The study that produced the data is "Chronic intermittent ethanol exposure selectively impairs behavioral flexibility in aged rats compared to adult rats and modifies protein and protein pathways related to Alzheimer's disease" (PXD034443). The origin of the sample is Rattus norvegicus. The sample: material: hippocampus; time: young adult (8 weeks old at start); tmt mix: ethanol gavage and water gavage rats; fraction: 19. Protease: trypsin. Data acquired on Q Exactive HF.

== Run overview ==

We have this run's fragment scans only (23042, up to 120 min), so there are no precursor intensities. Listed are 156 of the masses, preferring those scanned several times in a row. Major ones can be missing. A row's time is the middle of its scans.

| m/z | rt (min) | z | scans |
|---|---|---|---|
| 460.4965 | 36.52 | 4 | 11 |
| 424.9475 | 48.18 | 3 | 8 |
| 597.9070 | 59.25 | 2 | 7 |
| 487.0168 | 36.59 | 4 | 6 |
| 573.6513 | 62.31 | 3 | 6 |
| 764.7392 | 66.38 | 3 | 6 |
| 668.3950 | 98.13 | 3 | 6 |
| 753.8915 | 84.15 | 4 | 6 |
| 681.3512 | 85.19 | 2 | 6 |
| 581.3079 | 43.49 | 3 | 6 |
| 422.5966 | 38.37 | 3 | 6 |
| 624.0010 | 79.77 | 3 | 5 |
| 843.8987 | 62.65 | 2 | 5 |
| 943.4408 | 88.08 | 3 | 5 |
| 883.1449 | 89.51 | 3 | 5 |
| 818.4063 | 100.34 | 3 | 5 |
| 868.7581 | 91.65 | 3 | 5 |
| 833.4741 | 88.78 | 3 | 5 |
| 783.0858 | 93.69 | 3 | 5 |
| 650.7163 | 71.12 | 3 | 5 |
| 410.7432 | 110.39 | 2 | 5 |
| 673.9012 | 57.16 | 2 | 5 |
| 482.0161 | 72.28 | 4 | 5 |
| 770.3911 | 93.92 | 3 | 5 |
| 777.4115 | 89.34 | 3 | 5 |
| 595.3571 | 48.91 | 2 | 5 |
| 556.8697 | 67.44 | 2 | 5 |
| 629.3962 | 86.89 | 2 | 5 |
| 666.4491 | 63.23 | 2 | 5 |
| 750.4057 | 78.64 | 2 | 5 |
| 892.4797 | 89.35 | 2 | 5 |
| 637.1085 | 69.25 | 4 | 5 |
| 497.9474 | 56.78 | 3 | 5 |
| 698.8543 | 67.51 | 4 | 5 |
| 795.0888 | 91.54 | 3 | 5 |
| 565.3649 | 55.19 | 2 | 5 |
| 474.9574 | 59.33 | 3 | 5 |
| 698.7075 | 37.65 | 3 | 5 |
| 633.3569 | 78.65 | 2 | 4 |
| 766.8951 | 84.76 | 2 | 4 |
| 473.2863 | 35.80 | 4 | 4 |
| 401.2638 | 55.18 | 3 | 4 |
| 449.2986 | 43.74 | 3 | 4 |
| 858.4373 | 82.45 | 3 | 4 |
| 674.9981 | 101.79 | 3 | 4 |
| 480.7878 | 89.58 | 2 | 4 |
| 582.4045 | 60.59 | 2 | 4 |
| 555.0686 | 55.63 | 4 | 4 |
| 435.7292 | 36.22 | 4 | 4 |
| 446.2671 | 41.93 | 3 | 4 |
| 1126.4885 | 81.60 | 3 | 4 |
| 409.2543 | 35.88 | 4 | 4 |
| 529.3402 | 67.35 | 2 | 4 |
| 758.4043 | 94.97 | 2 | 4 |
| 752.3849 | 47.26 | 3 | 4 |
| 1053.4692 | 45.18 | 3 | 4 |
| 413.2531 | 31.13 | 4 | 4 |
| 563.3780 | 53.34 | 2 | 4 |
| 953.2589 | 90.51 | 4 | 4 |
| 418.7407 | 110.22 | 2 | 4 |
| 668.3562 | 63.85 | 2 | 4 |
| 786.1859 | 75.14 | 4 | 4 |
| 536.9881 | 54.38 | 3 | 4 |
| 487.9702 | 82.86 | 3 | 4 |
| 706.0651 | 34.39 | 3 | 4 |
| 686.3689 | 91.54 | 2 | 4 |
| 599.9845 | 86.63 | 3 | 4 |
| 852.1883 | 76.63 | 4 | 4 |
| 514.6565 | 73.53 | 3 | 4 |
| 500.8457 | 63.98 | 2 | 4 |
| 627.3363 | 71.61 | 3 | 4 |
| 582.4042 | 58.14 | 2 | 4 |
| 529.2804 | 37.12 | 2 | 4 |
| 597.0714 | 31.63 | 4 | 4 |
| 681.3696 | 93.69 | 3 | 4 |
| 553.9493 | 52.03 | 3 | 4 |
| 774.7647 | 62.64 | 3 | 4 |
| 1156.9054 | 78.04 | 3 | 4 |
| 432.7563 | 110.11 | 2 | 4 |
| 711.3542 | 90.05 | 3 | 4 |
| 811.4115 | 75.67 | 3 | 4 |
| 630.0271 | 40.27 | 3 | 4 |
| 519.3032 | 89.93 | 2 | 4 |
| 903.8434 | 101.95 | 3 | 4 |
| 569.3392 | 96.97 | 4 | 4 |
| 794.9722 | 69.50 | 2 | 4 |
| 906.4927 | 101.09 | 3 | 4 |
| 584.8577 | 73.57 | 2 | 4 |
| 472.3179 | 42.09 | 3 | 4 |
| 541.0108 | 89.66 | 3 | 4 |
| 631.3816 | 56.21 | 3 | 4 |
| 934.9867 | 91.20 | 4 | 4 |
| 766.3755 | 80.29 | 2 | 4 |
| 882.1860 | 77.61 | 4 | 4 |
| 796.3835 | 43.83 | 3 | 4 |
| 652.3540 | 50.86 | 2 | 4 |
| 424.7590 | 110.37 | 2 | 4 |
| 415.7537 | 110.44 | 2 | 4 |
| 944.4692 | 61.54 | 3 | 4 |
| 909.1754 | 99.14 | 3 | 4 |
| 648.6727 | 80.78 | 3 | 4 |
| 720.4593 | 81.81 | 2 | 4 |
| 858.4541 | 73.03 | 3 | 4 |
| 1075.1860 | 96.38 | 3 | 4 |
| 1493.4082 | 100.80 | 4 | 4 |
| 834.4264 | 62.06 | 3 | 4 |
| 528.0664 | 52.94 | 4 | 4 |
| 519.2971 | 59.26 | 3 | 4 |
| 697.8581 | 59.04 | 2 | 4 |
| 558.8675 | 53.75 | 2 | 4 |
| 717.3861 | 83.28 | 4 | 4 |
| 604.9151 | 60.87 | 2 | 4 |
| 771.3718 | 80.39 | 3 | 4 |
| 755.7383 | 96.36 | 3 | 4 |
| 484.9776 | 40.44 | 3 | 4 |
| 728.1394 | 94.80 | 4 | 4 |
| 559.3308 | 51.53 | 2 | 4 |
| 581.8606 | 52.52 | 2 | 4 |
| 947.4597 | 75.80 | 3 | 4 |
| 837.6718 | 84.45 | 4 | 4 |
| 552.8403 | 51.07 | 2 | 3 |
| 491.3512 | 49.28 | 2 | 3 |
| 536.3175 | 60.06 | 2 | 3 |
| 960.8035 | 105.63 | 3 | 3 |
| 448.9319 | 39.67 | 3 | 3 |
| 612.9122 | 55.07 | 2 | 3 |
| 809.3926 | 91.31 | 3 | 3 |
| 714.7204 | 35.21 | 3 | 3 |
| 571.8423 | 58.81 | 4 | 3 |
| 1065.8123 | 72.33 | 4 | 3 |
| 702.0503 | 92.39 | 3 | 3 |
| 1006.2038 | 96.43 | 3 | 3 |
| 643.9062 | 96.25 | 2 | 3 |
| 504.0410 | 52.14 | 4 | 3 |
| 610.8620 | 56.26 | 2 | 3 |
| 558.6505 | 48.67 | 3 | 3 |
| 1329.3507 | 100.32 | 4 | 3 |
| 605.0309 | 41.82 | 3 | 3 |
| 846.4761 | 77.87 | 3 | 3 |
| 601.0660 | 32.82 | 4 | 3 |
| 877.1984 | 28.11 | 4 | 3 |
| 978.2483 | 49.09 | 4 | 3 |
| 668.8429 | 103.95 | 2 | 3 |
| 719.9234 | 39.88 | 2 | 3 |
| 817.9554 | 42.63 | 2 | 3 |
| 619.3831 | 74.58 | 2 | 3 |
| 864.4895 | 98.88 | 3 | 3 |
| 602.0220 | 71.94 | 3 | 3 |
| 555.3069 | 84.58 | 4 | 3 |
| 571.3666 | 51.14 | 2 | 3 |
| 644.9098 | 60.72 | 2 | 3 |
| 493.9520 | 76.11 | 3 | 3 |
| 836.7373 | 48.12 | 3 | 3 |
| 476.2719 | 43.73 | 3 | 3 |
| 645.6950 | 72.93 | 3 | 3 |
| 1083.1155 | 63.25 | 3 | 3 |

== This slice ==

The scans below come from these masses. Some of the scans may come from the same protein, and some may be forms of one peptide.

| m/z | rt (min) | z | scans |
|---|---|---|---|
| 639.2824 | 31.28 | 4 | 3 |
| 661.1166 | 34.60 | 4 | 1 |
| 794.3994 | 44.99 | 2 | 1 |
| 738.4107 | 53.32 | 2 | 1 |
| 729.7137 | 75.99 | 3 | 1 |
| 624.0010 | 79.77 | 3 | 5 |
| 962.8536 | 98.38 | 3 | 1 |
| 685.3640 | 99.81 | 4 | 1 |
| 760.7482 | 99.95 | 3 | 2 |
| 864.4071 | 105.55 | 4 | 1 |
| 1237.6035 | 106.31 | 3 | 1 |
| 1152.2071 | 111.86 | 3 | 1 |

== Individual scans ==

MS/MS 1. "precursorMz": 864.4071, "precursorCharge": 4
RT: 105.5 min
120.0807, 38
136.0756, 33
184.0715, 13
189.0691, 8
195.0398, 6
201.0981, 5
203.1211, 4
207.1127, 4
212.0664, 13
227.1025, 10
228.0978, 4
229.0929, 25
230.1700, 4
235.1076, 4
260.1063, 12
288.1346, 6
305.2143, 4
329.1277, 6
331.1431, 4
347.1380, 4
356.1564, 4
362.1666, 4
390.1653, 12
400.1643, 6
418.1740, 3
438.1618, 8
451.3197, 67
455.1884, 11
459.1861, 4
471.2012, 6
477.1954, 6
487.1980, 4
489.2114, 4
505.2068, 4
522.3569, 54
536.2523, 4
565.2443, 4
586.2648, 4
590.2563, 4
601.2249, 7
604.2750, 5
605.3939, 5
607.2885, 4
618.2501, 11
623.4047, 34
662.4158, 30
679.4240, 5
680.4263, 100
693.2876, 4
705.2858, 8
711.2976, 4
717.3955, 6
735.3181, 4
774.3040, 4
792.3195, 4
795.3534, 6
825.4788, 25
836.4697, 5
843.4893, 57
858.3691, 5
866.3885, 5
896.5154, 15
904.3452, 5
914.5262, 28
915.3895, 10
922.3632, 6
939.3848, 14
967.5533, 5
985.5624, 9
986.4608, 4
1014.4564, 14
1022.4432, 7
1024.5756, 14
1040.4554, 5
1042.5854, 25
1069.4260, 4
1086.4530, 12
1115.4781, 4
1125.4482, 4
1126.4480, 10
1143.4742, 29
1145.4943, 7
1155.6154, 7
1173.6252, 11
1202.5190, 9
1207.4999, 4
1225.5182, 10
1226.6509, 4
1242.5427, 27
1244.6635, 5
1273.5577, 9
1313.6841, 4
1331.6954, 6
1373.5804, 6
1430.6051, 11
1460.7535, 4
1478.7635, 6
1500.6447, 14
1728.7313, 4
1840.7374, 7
Ion assignments: 120.0807: Imm-F; 136.0756: Imm-Y; 189.0691: int. MG; 201.0981: a2; 207.1127: int. SF-CO; 212.0664: b2-NH3; 227.1025: int. PE; 229.0929: b2; 235.1076: int. SF; 260.1063: int. MGA; 305.2143: tag ion; 331.1431: int. AMGA; 347.1380: int. MGAS; 390.1653: int. PEY; 438.1618: b4-NH3; 451.3197: y1; 455.1884: b4; 477.1954: int. PEYS; 522.3569: y2; 590.2563: a5; 601.2249: b5-NH3; 605.3939: y3-H2O; 618.2501: b5; 623.4047: y3; 662.4158: y4-H2O; 680.4263: y4; 705.2858: b6; 711.2976: int. PEYSSF; 774.3040: b7-H2O; 792.3195: b7; 825.4788: y5-H2O; 843.4893: y5; 896.5154: y6-H2O; 914.5262: y6; 922.3632: b8-NH3; 939.3848: b8; 967.5533: y7-H2O; 985.5624: y7; 1024.5756: y8-H2O; 1042.5854: y8; 1069.4260: b9-NH3; 1086.4530: b9; 1115.4781: a10; 1126.4480: b10-NH3; 1143.4742: b10; 1155.6154: y9-H2O; 1173.6252: y9; 1225.5182: b11-NH3; 1226.6509: y10-H2O; 1242.5427: b11; 1244.6635: y10; 1313.6841: y11-H2O; 1331.6954: y11; 1373.5804: b12; 1430.6051: b13; 1460.7535: y12-H2O; 1478.7635: y12; 1728.7313: b17-H2O
First choice: NNPEYSSFFGVMGASSAMVFSAMGAAYGTAK[TMTpro], probability 99%
From: V-type proton ATPase 16 kDa proteolipid subunit c (Atp6v0c, P63081)

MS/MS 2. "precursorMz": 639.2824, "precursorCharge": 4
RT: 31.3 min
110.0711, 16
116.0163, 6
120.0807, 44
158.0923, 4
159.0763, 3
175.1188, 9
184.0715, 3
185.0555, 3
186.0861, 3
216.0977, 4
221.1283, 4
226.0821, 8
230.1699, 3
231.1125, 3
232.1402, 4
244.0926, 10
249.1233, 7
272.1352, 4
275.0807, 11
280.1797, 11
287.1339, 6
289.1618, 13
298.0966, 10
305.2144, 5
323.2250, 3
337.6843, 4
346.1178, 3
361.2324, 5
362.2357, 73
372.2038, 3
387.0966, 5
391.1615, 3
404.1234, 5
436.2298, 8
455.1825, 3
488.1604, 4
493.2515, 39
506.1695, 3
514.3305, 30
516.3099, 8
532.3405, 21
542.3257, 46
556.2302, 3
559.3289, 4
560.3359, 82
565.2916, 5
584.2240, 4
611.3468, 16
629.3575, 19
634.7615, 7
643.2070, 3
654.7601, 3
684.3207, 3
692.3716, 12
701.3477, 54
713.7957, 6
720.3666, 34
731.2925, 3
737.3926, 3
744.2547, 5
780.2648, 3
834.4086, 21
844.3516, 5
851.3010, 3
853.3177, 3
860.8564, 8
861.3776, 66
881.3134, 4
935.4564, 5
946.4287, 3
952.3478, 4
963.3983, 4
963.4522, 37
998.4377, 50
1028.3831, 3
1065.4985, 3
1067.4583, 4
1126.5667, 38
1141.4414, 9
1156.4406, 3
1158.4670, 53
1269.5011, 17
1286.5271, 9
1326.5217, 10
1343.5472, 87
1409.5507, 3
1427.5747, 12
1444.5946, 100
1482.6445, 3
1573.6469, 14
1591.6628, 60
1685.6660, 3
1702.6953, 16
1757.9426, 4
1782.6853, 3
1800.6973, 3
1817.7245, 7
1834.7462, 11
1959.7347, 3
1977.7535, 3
Ion assignments: 110.0711: Imm-H; 120.0807: Imm-F; 158.0923: y1-NH3; 159.0763: int. TG; 175.1188: y1; 186.0861: int. GQ; 216.0977: int. NE-CO; 221.1283: int. FT-CO; 226.0821: int. NE-H2O; 231.1125: int. FT-H2O; 232.1402: y2; 244.0926: int. NE; 249.1233: int. FT; 272.1352: y3-NH3; 275.0807: int. C[Carbamidomethyl]N; 287.1339: int. TGQ; 289.1618: y3; 298.0966: int. C[Carbamidomethyl]H; 305.2144: tag ion; 346.1178: int. GQC[Carbamidomethyl]; 362.2357: b1; 391.1615: int. NEF; 404.1234: int. C[Carbamidomethyl]NE; 436.2298: y4; 493.2515: y5; 532.3405: a3; 542.3257: b3-H2O; 560.3359: b3; 684.3207: y7-NH3; 692.3716: a4; 701.3477: y7; 713.7957: y13-H2O++; 720.3666: b4; 834.4086: b5; 844.3516: y8-NH3; 860.8564: y15++; 861.3776: y8; 935.4564: a6; 946.4287: b6-NH3; 963.4522: b6; 998.4377: y9; 1141.4414: y10-NH3; 1158.4670: y10; 1269.5011: y11-NH3; 1286.5271: y11; 1326.5217: y12-NH3; 1343.5472: y12; 1427.5747: y13-NH3; 1444.5946: y13; 1573.6469: y14-H2O; 1591.6628: y14; 1702.6953: y15-H2O; 1817.7245: y16-NH3; 1834.7462: y16; 1977.7535: y17-NH3
First choice: [TMTpro]-GPTC[Carbamidomethyl]NEFTGQC[Carbamidomethyl]HC[Carbamidomethyl]HAGFGGR, probability 99%
From: Laminin subunit beta-2 (Lamb2, P15800)

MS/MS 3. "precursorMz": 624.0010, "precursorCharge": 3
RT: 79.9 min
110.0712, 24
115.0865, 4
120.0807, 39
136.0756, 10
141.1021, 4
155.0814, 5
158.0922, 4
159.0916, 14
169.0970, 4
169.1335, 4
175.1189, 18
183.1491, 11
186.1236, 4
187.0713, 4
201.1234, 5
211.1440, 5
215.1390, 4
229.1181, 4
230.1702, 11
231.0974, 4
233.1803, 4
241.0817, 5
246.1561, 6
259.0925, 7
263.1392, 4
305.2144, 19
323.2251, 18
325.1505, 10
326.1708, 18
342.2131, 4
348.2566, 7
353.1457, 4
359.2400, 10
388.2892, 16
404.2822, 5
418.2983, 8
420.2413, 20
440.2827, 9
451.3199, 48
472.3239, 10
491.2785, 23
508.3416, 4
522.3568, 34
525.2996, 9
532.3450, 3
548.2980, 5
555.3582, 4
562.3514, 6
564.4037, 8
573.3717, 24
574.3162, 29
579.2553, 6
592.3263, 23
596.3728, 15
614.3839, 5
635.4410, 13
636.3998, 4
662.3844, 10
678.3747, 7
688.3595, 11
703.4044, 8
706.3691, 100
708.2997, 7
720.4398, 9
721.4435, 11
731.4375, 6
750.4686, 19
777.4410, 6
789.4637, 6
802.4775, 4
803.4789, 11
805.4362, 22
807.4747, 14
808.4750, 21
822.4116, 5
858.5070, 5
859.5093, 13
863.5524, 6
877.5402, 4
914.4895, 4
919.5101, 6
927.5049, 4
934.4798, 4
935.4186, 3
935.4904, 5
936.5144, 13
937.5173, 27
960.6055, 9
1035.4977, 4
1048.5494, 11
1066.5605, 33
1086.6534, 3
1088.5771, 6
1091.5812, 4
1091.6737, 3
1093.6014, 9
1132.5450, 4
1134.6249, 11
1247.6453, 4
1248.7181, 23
Ion assignments: 120.0807: Imm-F; 158.0922: y1-NH3; 175.1189: y1; 246.1561: y2; 305.2144: tag ion; 342.2131: y3-NH3; 359.2400: y3; 420.2413: b1; 472.3239: y4; 491.2785: b2; 555.3582: y5-H2O; 573.3717: y5; 574.3162: b3-H2O; 592.3263: b3; 678.3747: a4; 688.3595: b4-H2O; 706.3691: b4; 720.4398: y6; 777.4410: a5; 789.4637: y7-H2O; 805.4362: b5; 807.4747: y7; 934.4798: b6; 936.5144: y8; 1132.5450: b8-H2O
First choice: [TMTpro]-DATNVEESFTILAR, probability 99%
From: small monomeric GTPase (Rab39a, D3ZZP2)

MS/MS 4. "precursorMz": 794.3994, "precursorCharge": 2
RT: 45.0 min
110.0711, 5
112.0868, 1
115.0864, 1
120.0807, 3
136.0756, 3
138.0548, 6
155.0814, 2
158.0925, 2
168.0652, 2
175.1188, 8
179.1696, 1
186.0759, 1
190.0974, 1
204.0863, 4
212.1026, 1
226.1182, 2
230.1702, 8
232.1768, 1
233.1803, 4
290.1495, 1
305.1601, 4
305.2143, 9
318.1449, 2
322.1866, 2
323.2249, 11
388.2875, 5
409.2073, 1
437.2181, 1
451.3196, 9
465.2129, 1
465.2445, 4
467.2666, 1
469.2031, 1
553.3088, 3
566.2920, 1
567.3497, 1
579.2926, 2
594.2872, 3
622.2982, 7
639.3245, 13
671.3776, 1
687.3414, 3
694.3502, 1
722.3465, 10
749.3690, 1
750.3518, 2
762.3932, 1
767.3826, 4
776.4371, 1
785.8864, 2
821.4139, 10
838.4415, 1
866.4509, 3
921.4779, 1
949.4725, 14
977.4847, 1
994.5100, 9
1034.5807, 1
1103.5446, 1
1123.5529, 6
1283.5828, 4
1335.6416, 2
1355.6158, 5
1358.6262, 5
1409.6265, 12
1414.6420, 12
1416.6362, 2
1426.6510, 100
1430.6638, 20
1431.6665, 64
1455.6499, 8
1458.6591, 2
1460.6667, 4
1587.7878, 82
Ion assignments: 112.0868: Imm-R-NH3; 120.0807: Imm-F; 136.0756: Imm-Y; 158.0925: y1-NH3; 175.1188: y1; 305.1601: y2-NH3; 305.2143: tag ion; 318.1449: int. PGY; 322.1866: y2; 465.2129: int. PGYF; 465.2445: b1; 566.2920: a2; 594.2872: b2; 622.2982: y5-NH3; 639.3245: y5; 694.3502: a3; 722.3465: b3; 750.3518: y6-NH3; 767.3826: y6; 785.8864: prec-NH3++; 821.4139: b4; 866.4509: y7; 921.4779: a5; 949.4725: b5; 977.4847: y8-NH3; 994.5100: y8; 1103.5446: b7; 1123.5529: y9; 1587.7878: prec
First choice: [TMTpro]-C[Carbamidomethyl]EQVQPGYFR, probability 99%
From: Laminin subunit beta-2 (Lamb2, P15800)

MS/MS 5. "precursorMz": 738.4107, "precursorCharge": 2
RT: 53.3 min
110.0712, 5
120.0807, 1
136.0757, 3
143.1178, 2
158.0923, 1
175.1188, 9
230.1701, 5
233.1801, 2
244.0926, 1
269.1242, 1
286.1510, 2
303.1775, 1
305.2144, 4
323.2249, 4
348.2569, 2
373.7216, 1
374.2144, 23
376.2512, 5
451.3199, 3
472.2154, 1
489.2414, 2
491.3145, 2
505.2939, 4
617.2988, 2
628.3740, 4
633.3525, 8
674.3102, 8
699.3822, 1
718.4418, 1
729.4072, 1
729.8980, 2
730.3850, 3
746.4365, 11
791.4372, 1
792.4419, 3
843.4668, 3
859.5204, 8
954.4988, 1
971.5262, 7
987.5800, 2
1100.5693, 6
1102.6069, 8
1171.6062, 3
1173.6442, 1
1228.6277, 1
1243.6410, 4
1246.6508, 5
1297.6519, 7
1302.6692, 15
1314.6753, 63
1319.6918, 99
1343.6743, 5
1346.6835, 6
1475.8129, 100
Ion assignments: 158.0923: y1-NH3; 175.1188: y1; 286.1510: y2-NH3; 303.1775: y2; 305.2144: tag ion; 348.2569: a1; 374.2144: y3; 376.2512: b1; 472.2154: y4-NH3; 489.2414: y4; 505.2939: b2; 617.2988: y5; 633.3525: b3; 718.4418: a4; 729.4072: prec-H2O++; 729.8980: prec-NH3++; 730.3850: y6; 746.4365: b4; 843.4668: y7; 859.5204: b5; 954.4988: y8-NH3; 971.5262: y8; 987.5800: b6; 1100.5693: y9; 1102.6069: b7; 1173.6442: b8; 1475.8129: prec
First choice: [TMTpro]-AEQLLQDAQR, probability 99%
From: Laminin subunit beta-2 (Lamb2, P15800)

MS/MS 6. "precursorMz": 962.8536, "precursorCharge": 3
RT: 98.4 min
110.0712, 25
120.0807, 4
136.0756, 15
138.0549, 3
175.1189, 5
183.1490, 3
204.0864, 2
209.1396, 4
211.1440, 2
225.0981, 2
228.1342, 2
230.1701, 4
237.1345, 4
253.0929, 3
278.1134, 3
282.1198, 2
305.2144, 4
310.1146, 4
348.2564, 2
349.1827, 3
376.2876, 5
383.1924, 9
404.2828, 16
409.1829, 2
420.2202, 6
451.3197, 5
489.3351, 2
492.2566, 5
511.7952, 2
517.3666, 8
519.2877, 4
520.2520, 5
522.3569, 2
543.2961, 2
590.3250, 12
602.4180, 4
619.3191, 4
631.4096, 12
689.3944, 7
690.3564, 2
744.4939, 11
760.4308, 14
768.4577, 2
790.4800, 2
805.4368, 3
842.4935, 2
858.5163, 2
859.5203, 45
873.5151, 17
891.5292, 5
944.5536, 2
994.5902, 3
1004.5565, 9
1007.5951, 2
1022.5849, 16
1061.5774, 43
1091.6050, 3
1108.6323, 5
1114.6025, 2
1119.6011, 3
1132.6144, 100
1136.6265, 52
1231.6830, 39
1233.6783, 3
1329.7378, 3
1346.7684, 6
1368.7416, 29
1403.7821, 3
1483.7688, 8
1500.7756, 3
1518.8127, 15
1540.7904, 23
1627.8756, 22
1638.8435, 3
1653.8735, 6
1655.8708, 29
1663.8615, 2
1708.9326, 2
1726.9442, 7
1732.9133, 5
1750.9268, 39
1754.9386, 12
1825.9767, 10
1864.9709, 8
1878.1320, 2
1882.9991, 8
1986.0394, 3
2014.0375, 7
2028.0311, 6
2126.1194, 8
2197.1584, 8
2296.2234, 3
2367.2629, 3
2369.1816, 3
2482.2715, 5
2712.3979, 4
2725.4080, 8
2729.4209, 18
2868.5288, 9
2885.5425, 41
Ion assignments: 110.0712: Imm-H; 136.0756: Imm-Y; 175.1189: y1; 183.1490: int. PL-CO; 209.1396: int. HV-CO; 211.1440: int. PL; 225.0981: int. DH-CO; 228.1342: int. LN; 237.1345: int. HV; 253.0929: int. DH; 278.1134: int. YN; 305.2144: tag ion; 310.1146: int. GDH; 349.1827: y3; 376.2876: a1; 383.1924: int. PLGD; 404.2828: b1; 409.1829: int. GDHV; 420.2202: y4; 517.3666: b2; 519.2877: y5; 520.2520: int. PLGDH; 590.3250: y6; 619.3191: int. PLGDHV; 631.4096: b3; 689.3944: y7; 744.4939: b4; 760.4308: y8; 842.4935: b5-NH3; 859.5203: b5; 873.5151: y9; 994.5902: a6; 1004.5565: y10; 1022.5849: b6; 1061.5774: y11; 1108.6323: a7; 1114.6025: y12-H2O; 1119.6011: b7-NH3; 1132.6144: y12; 1136.6265: b7; 1231.6830: y13; 1233.6783: b8; 1329.7378: b9-NH3; 1346.7684: b9; 1368.7416: y14; 1403.7821: b10; 1483.7688: y15; 1518.8127: b11; 1540.7904: y16; 1627.8756: a12; 1638.8435: b12-NH3; 1653.8735: y17; 1655.8708: b12; 1726.9442: a13; 1732.9133: y18-H2O; 1750.9268: y18; 1754.9386: b13; 1825.9767: b14; 1864.9709: y19; 1882.9991: b15; 1986.0394: a16; 2014.0375: b16; 2028.0311: y20
First choice: [TMTpro]-VLNLDYNPLGDHVAGMLAVAVASSR, probability 99%
From: Leucine-rich repeat-containing protein 73 (Lrrc73, Q587K4)

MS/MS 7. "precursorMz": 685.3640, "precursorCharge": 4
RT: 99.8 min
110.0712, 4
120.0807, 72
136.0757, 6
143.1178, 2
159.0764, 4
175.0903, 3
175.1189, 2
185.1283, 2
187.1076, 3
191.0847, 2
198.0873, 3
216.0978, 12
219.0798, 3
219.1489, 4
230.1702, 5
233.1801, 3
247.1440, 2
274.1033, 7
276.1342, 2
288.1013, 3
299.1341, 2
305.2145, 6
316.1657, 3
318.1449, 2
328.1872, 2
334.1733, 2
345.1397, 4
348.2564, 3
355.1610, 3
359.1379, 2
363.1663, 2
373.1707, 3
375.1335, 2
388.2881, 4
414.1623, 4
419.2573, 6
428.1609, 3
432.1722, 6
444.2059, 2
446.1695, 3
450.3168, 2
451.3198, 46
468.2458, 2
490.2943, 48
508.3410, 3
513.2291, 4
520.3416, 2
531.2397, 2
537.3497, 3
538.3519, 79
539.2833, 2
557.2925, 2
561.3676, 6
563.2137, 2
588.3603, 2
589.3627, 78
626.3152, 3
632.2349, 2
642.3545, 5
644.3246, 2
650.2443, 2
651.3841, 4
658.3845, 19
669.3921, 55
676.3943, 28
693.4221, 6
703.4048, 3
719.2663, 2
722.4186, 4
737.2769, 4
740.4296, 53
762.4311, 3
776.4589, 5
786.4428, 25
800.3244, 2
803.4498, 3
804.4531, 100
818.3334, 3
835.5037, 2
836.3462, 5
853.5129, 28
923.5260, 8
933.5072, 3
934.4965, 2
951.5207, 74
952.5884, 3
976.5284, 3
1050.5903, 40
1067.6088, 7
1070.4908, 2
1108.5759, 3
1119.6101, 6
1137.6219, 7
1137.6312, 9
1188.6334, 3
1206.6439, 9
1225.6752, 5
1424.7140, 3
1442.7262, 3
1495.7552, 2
Ion assignments: 120.0807: Imm-F; 159.0764: int. SA; 185.1283: int. LA; 187.1076: int. VS; 191.0847: int. SM-CO; 198.0873: int. SQ-H2O; 216.0978: int. SQ; 219.0798: int. SM; 219.1489: int. FV-CO; 247.1440: int. FV; 274.1033: int. SAD; 276.1342: int. QF; 305.2145: tag ion; 316.1657: int. FVS-H2O; 328.1872: int. DVL; 334.1733: int. FVS; 345.1397: int. ASAD; 363.1663: int. SQF; 373.1707: int. SADV; 419.2573: b1; 451.3198: y1; 490.2943: b2; 520.3416: y2-H2O; 538.3519: y2; 561.3676: a3; 589.3627: b3; 651.3841: y3-H2O; 658.3845: b4-H2O; 669.3921: y3; 676.3943: b4; 722.4186: y4-H2O; 740.4296: y4; 776.4589: a5; 786.4428: b5-H2O; 804.4531: b5; 835.5037: y5-H2O; 853.5129: y5; 923.5260: a6; 933.5072: b6-H2O; 934.4965: b6-NH3; 951.5207: b6; 952.5884: y6; 1050.5903: b7; 1067.6088: y7; 1119.6101: b8-H2O; 1137.6219: b8; 1206.6439: b9-H2O; 1225.6752: y9; 1424.7140: b11-H2O; 1442.7262: b11; 1495.7552: b12-H2O
First choice: [TMTpro]-NAVSQFVSSMSASADVLAMSK[TMTpro], probability 99%
From: Cytochrome b-c1 complex subunit Rieske, mitochondrial (Uqcrfs1, P20788)

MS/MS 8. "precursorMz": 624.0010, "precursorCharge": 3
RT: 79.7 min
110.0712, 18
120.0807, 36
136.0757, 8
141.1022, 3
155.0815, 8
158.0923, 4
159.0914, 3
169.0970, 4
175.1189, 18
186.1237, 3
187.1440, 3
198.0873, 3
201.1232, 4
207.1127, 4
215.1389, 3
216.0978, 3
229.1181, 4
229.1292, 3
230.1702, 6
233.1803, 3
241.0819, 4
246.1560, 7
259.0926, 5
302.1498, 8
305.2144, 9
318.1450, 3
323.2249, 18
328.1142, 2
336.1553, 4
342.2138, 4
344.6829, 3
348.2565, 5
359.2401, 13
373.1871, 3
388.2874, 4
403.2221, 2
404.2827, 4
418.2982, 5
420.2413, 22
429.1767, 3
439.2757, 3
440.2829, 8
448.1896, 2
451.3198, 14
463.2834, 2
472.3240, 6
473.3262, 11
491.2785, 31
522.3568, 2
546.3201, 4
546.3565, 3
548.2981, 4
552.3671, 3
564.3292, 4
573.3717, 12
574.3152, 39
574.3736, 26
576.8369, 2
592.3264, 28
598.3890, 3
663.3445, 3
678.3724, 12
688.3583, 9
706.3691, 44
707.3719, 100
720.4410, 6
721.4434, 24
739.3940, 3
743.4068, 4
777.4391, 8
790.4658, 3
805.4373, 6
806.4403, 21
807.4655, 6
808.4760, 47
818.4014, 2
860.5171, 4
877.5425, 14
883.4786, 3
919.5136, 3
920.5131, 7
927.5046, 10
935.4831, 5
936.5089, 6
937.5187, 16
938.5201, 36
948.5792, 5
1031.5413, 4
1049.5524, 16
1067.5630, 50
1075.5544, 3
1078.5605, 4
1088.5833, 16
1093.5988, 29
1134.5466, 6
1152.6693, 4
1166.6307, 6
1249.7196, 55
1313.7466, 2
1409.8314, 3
The same precursor as scan 3 and at about the same time. Shared peaks include scan 3's y1, y2, y3, y4, y5, y6, y7 and y8.
Ion assignments: 120.0807: Imm-F; 158.0923: y1-NH3; 175.1189: y1; 229.1292: y2-NH3; 246.1560: y2; 305.2144: tag ion; 318.1450: int. SFT-H2O; 336.1553: int. SFT; 342.2138: y3-NH3; 359.2401: y3; 420.2413: b1; 463.2834: a2; 472.3240: y4; 491.2785: b2; 564.3292: a3; 573.3717: y5; 574.3152: b3-H2O; 592.3264: b3; 678.3724: a4; 688.3583: b4-H2O; 706.3691: b4; 720.4410: y6; 777.4391: a5; 805.4373: b5; 807.4655: y7; 936.5089: y8
First choice: [TMTpro]-DATNVEESFTILAR, probability 99%
From: small monomeric GTPase (Rab39a, D3ZZP2)

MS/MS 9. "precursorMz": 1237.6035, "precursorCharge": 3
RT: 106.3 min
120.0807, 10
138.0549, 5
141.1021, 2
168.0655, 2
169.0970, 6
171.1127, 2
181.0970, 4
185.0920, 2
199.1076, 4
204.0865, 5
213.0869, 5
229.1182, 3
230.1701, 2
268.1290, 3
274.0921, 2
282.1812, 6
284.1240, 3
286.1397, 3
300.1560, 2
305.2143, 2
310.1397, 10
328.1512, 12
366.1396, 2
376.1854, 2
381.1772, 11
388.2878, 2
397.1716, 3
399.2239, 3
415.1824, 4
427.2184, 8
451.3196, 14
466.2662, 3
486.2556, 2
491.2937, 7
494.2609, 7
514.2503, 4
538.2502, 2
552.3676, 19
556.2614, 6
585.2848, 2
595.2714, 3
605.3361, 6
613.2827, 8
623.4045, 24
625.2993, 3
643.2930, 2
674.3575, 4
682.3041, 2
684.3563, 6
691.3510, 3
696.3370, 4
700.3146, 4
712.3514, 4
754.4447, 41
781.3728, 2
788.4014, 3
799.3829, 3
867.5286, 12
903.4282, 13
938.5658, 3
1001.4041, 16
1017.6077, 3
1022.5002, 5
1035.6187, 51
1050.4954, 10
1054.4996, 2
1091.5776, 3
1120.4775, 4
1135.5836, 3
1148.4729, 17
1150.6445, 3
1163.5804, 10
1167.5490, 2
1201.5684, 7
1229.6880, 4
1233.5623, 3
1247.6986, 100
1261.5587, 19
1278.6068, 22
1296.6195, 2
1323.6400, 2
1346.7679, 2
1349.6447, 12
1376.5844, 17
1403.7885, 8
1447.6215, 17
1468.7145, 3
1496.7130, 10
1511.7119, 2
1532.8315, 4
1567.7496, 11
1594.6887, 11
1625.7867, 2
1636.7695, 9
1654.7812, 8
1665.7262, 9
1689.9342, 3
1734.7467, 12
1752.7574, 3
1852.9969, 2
Ion assignments: 120.0807: Imm-F; 141.1021: int. PA-CO; 169.0970: int. PA; 171.1127: int. PT-CO; 181.0970: int. PT-H2O; 185.0920: int. SP; 199.1076: int. PT; 213.0869: int. PD; 229.1182: int. ID; 268.1290: int. SPT-H2O; 282.1812: int. PAI; 284.1240: int. DPA; 286.1397: int. SPT; 300.1560: int. IDA; 305.2143: tag ion; 310.1397: int. PDP; 328.1512: int. PTE; 376.1854: int. DFI; 381.1772: int. PDPA; 415.1824: int. SPTE; 427.2184: int. PTEV; 451.3196: y1; 491.2937: b1; 494.2609: int. PDPAI; 552.3676: y2; 556.2614: int. PTEVE; 605.3361: b2; 613.2827: int. PTEVEG; 623.4045: y3; 625.2993: int. PDPAIM; 674.3575: b3-H3PO4; 754.4447: y4; 788.4014: b4-H3PO4; 867.5286: y5; 903.4282: b5-H3PO4; 938.5658: y6; 1001.4041: b5; 1017.6077: y7-H2O; 1035.6187: y7; 1050.4954: b6-H3PO4; 1120.4775: a6; 1148.4729: b6; 1150.6445: y8; 1163.5804: b7-H3PO4; 1229.6880: y9-H2O; 1233.5623: a7; 1247.6986: y9; 1261.5587: b7; 1278.6068: b8-H3PO4; 1346.7679: y10; 1349.6447: b9-H3PO4; 1376.5844: b8; 1403.7885: y11; 1447.6215: b9; 1496.7130: b10-H3PO4; 1532.8315: y12; 1567.7496: b11-H3PO4; 1594.6887: b10; 1654.7812: b12-H3PO4; 1665.7262: b11; 1734.7467: b12-H2O; 1752.7574: b12
First choice: [TMTpro]-WNS[Phospho]NDFIDAFASPTEVEGVPDPAIMATK[TMTpro], probability 98%
From: Membrane-associated phosphatidylinositol transfer protein 1 (Pitpnm1, Q5U2N3)

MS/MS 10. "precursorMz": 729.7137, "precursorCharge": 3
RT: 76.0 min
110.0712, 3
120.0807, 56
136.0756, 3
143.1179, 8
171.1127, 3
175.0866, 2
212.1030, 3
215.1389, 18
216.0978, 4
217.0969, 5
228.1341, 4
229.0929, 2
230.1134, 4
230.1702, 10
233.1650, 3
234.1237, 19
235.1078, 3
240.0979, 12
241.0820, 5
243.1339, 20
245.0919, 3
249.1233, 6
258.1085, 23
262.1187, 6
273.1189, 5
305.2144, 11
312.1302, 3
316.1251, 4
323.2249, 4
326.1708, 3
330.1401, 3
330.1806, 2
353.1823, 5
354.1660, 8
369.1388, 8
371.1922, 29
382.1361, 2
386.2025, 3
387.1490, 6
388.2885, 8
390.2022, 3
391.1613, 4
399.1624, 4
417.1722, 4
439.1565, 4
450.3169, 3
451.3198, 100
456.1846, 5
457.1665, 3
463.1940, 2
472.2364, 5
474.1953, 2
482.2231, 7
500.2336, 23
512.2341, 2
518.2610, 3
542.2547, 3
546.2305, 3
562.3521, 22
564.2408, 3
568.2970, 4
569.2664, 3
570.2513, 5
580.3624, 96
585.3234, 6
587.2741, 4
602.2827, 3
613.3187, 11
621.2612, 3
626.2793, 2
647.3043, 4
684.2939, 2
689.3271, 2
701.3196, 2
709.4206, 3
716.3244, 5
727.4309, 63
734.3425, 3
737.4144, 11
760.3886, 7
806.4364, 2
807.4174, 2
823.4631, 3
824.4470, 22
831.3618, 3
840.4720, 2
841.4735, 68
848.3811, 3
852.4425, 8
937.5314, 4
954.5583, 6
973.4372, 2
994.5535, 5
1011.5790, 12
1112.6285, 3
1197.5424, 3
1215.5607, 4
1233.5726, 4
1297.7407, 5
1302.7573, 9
Ion assignments: 120.0807: Imm-F; 143.1179: int. GI-CO; 171.1127: int. GI; 215.1389: a2; 216.0978: int. NT; 217.0969: int. FS-H2O; 228.1341: int. IN; 229.0929: int. GGN; 230.1134: int. EQ-CO; 234.1237: int. NF-CO; 235.1078: int. FS; 240.0979: int. EQ-H2O; 243.1339: b2; 258.1085: int. EQ; 262.1187: int. NF; 273.1189: int. GNT; 305.2144: tag ion; 316.1251: int. SGGN; 330.1401: int. GGNT; 353.1823: b3-H2O; 354.1660: b3-NH3; 369.1388: int. EQE-H2O; 371.1922: b3; 386.2025: int. NTGI; 387.1490: int. EQE; 390.2022: int. ELF; 391.1613: int. NFE; 451.3198: y1; 472.2364: a4; 482.2231: b4-H2O; 500.2336: b4; 518.2610: int. QELF; 562.3521: y2-H2O; 580.3624: y2; 585.3234: a5; 613.3187: b5; 709.4206: y3-H2O; 727.4309: y3; 760.3886: b6; 823.4631: y4-H2O; 824.4470: y4-NH3; 841.4735: y4; 937.5314: y5-NH3; 954.5583: y5; 994.5535: y6-NH3; 1011.5790: y6; 1112.6285: y7; 1215.5607: b12-H2O; 1233.5726: b12
First choice: LEQELFSGGNTGINFEK[TMTpro], probability 99%
From: RNA helicase (Ddx3y, A0A8I6A7A4)

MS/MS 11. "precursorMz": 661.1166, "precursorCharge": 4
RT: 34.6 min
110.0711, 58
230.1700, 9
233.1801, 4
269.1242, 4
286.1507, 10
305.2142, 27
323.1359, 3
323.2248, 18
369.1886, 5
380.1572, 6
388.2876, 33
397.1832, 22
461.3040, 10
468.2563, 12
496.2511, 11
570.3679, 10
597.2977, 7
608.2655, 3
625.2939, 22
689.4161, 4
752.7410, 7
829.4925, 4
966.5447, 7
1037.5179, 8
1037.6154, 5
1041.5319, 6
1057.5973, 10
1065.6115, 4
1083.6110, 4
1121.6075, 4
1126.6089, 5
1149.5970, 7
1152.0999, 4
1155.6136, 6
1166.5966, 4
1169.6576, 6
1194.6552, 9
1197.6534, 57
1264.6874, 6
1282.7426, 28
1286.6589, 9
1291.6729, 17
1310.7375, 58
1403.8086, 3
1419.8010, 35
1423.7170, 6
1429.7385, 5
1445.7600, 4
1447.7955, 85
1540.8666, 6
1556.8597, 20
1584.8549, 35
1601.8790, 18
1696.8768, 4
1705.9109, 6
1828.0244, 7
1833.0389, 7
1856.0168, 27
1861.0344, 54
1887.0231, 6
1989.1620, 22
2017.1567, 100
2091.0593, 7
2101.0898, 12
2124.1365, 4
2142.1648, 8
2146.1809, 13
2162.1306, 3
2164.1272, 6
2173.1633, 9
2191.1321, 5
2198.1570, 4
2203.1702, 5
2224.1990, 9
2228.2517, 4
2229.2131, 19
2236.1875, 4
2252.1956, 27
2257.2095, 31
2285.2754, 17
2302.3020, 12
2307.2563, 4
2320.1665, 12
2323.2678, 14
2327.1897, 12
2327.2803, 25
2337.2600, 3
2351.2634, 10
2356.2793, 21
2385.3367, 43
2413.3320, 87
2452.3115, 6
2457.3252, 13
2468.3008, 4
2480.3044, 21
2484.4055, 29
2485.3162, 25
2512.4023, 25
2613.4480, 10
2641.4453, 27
Ion assignments: nothing assigned
First choice: unidentified

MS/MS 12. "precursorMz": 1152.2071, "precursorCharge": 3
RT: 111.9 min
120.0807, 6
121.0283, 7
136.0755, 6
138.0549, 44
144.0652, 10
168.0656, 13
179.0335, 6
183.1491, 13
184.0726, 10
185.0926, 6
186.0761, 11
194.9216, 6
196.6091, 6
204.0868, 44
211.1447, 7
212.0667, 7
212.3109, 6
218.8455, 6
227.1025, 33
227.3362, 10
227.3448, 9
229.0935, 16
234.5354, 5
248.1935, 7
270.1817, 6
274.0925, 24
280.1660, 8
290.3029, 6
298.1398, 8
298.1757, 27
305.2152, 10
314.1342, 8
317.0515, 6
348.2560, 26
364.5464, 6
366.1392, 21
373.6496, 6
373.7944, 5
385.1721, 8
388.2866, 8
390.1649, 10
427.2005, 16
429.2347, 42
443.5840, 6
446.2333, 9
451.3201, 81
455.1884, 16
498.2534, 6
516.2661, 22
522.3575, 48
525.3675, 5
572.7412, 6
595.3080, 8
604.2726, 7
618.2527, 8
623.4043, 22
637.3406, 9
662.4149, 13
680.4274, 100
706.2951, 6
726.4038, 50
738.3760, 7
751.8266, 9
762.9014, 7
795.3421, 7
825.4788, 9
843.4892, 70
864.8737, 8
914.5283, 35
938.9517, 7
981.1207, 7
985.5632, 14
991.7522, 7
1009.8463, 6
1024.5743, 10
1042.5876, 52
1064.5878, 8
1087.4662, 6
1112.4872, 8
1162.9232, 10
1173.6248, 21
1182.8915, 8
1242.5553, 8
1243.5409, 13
The same neutral mass as scan 1, at another charge, but 6 min later. Recurring here: that scan's y2, y3, y4, y5, y6, y7, y8 and y9.
Ion assignments: 120.0807: Imm-F; 136.0755: Imm-Y; 212.0667: b2-NH3; 227.1025: int. PE; 229.0935: b2; 305.2152: tag ion; 390.1649: int. PEY; 451.3201: y1; 455.1884: b4; 522.3575: y2; 618.2527: b5; 623.4043: y3; 662.4149: y4-H2O; 680.4274: y4; 825.4788: y5-H2O; 843.4892: y5; 914.5283: y6; 985.5632: y7; 1024.5743: y8-H2O; 1042.5876: y8; 1173.6248: y9
First choice: NNPEYSSFFGVMGASSAMVFSAMGAAYGTAK[TMTpro], probability 90%
From: V-type proton ATPase 16 kDa proteolipid subunit c (Atp6v0c, P63081)

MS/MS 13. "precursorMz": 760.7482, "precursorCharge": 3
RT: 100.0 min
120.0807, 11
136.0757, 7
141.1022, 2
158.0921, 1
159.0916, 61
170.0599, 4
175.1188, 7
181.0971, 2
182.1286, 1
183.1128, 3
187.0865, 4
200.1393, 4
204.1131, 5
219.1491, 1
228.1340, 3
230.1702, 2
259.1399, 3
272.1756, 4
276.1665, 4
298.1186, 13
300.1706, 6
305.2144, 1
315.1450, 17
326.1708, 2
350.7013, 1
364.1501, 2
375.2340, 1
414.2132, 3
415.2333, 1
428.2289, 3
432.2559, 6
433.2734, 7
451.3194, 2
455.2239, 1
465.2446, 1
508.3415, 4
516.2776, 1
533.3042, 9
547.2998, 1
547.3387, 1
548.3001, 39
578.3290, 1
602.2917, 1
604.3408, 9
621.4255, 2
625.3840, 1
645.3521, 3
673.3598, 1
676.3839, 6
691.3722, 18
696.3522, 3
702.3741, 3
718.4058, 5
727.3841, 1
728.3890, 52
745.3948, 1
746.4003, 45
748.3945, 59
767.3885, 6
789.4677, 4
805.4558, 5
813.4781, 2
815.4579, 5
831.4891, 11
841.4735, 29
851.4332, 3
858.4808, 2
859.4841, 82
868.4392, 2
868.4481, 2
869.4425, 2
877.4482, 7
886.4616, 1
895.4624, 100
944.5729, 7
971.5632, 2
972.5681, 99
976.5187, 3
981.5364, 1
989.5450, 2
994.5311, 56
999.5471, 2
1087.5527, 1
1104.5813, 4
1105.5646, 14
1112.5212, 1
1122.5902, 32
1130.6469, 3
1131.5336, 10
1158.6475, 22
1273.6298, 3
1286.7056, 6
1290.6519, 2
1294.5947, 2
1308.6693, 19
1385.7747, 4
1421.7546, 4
Ion assignments: 120.0807: Imm-F; 158.0921: y1-NH3; 159.0916: Imm-W; 175.1188: y1; 200.1393: int. QV-CO; 228.1340: int. QV; 259.1399: y2-NH3; 272.1756: int. LW-CO; 276.1665: y2; 300.1706: int. LW; 305.2144: tag ion; 315.1450: int. WQ; 375.2340: y3; 414.2132: int. WQV; 415.2333: y4-NH3; 428.2289: int. LWQ; 432.2559: y4; 433.2734: b1; 516.2776: y5-NH3; 533.3042: y5; 548.3001: b2; 604.3408: y6; 645.3521: b3; 673.3598: y7-H2O; 691.3722: y7; 702.3741: y13-H2O++; 718.4058: a4; 728.3890: b4-H2O; 746.4003: b4; 748.3945: y8; 831.4891: a5; 841.4735: b5-H2O; 859.4841: b5; 877.4482: y9-H2O; 895.4624: y9; 944.5729: a6; 972.5681: b6; 976.5187: y10-H2O; 994.5311: y10; 1104.5813: y11-H2O; 1105.5646: y11-NH3; 1122.5902: y11; 1130.6469: a7; 1158.6475: b7; 1286.7056: b8; 1290.6519: y12-H2O; 1308.6693: y12; 1385.7747: b9; 1421.7546: y13
First choice: [TMTpro]-QDPTLLWQVFGSATGVTR, probability 99%
From: Voltage-dependent calcium channel subunit alpha-2/delta-2 (Cacna2d2, Q8CFG6)

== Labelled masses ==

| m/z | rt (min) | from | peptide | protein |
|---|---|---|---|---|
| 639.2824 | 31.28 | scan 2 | [TMTpro]-GPTC[Carbamidomethyl]NEFTGQC[Carbamidomethyl]HC[Carbamidomethyl]HAGFGGR | Lamb2 |
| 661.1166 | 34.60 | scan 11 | unlabelled | - |
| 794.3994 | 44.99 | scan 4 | [TMTpro]-C[Carbamidomethyl]EQVQPGYFR | Lamb2 |
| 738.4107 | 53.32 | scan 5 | [TMTpro]-AEQLLQDAQR | Lamb2 |
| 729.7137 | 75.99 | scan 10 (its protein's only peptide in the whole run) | LEQELFSGGNTGINFEK[TMTpro] | Ddx3y (rests on one peptide) |
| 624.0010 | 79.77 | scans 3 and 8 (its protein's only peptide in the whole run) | [TMTpro]-DATNVEESFTILAR | Rab39a (rests on one peptide) |
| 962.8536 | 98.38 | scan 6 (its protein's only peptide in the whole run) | [TMTpro]-VLNLDYNPLGDHVAGMLAVAVASSR | Lrrc73 (rests on one peptide) |
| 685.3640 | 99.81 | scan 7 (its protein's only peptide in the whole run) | [TMTpro]-NAVSQFVSSMSASADVLAMSK[TMTpro] | Uqcrfs1 (rests on one peptide) |
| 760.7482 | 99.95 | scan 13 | [TMTpro]-QDPTLLWQVFGSATGVTR | Cacna2d2 |
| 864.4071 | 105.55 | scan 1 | NNPEYSSFFGVMGASSAMVFSAMGAAYGTAK[TMTpro] | Atp6v0c |
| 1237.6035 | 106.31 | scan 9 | [TMTpro]-WNS[Phospho]NDFIDAFASPTEVEGVPDPAIMATK[TMTpro] | Pitpnm1 |
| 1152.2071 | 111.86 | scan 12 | NNPEYSSFFGVMGASSAMVFSAMGAAYGTAK[TMTpro] | Atp6v0c |

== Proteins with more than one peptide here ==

- Scans 2, 4 and 5: 3 peptides of Laminin subunit beta-2 (Lamb2, P15800). These scans cover residues 555-564, 1107-1126 and 1586-1595 of its 1801 residues.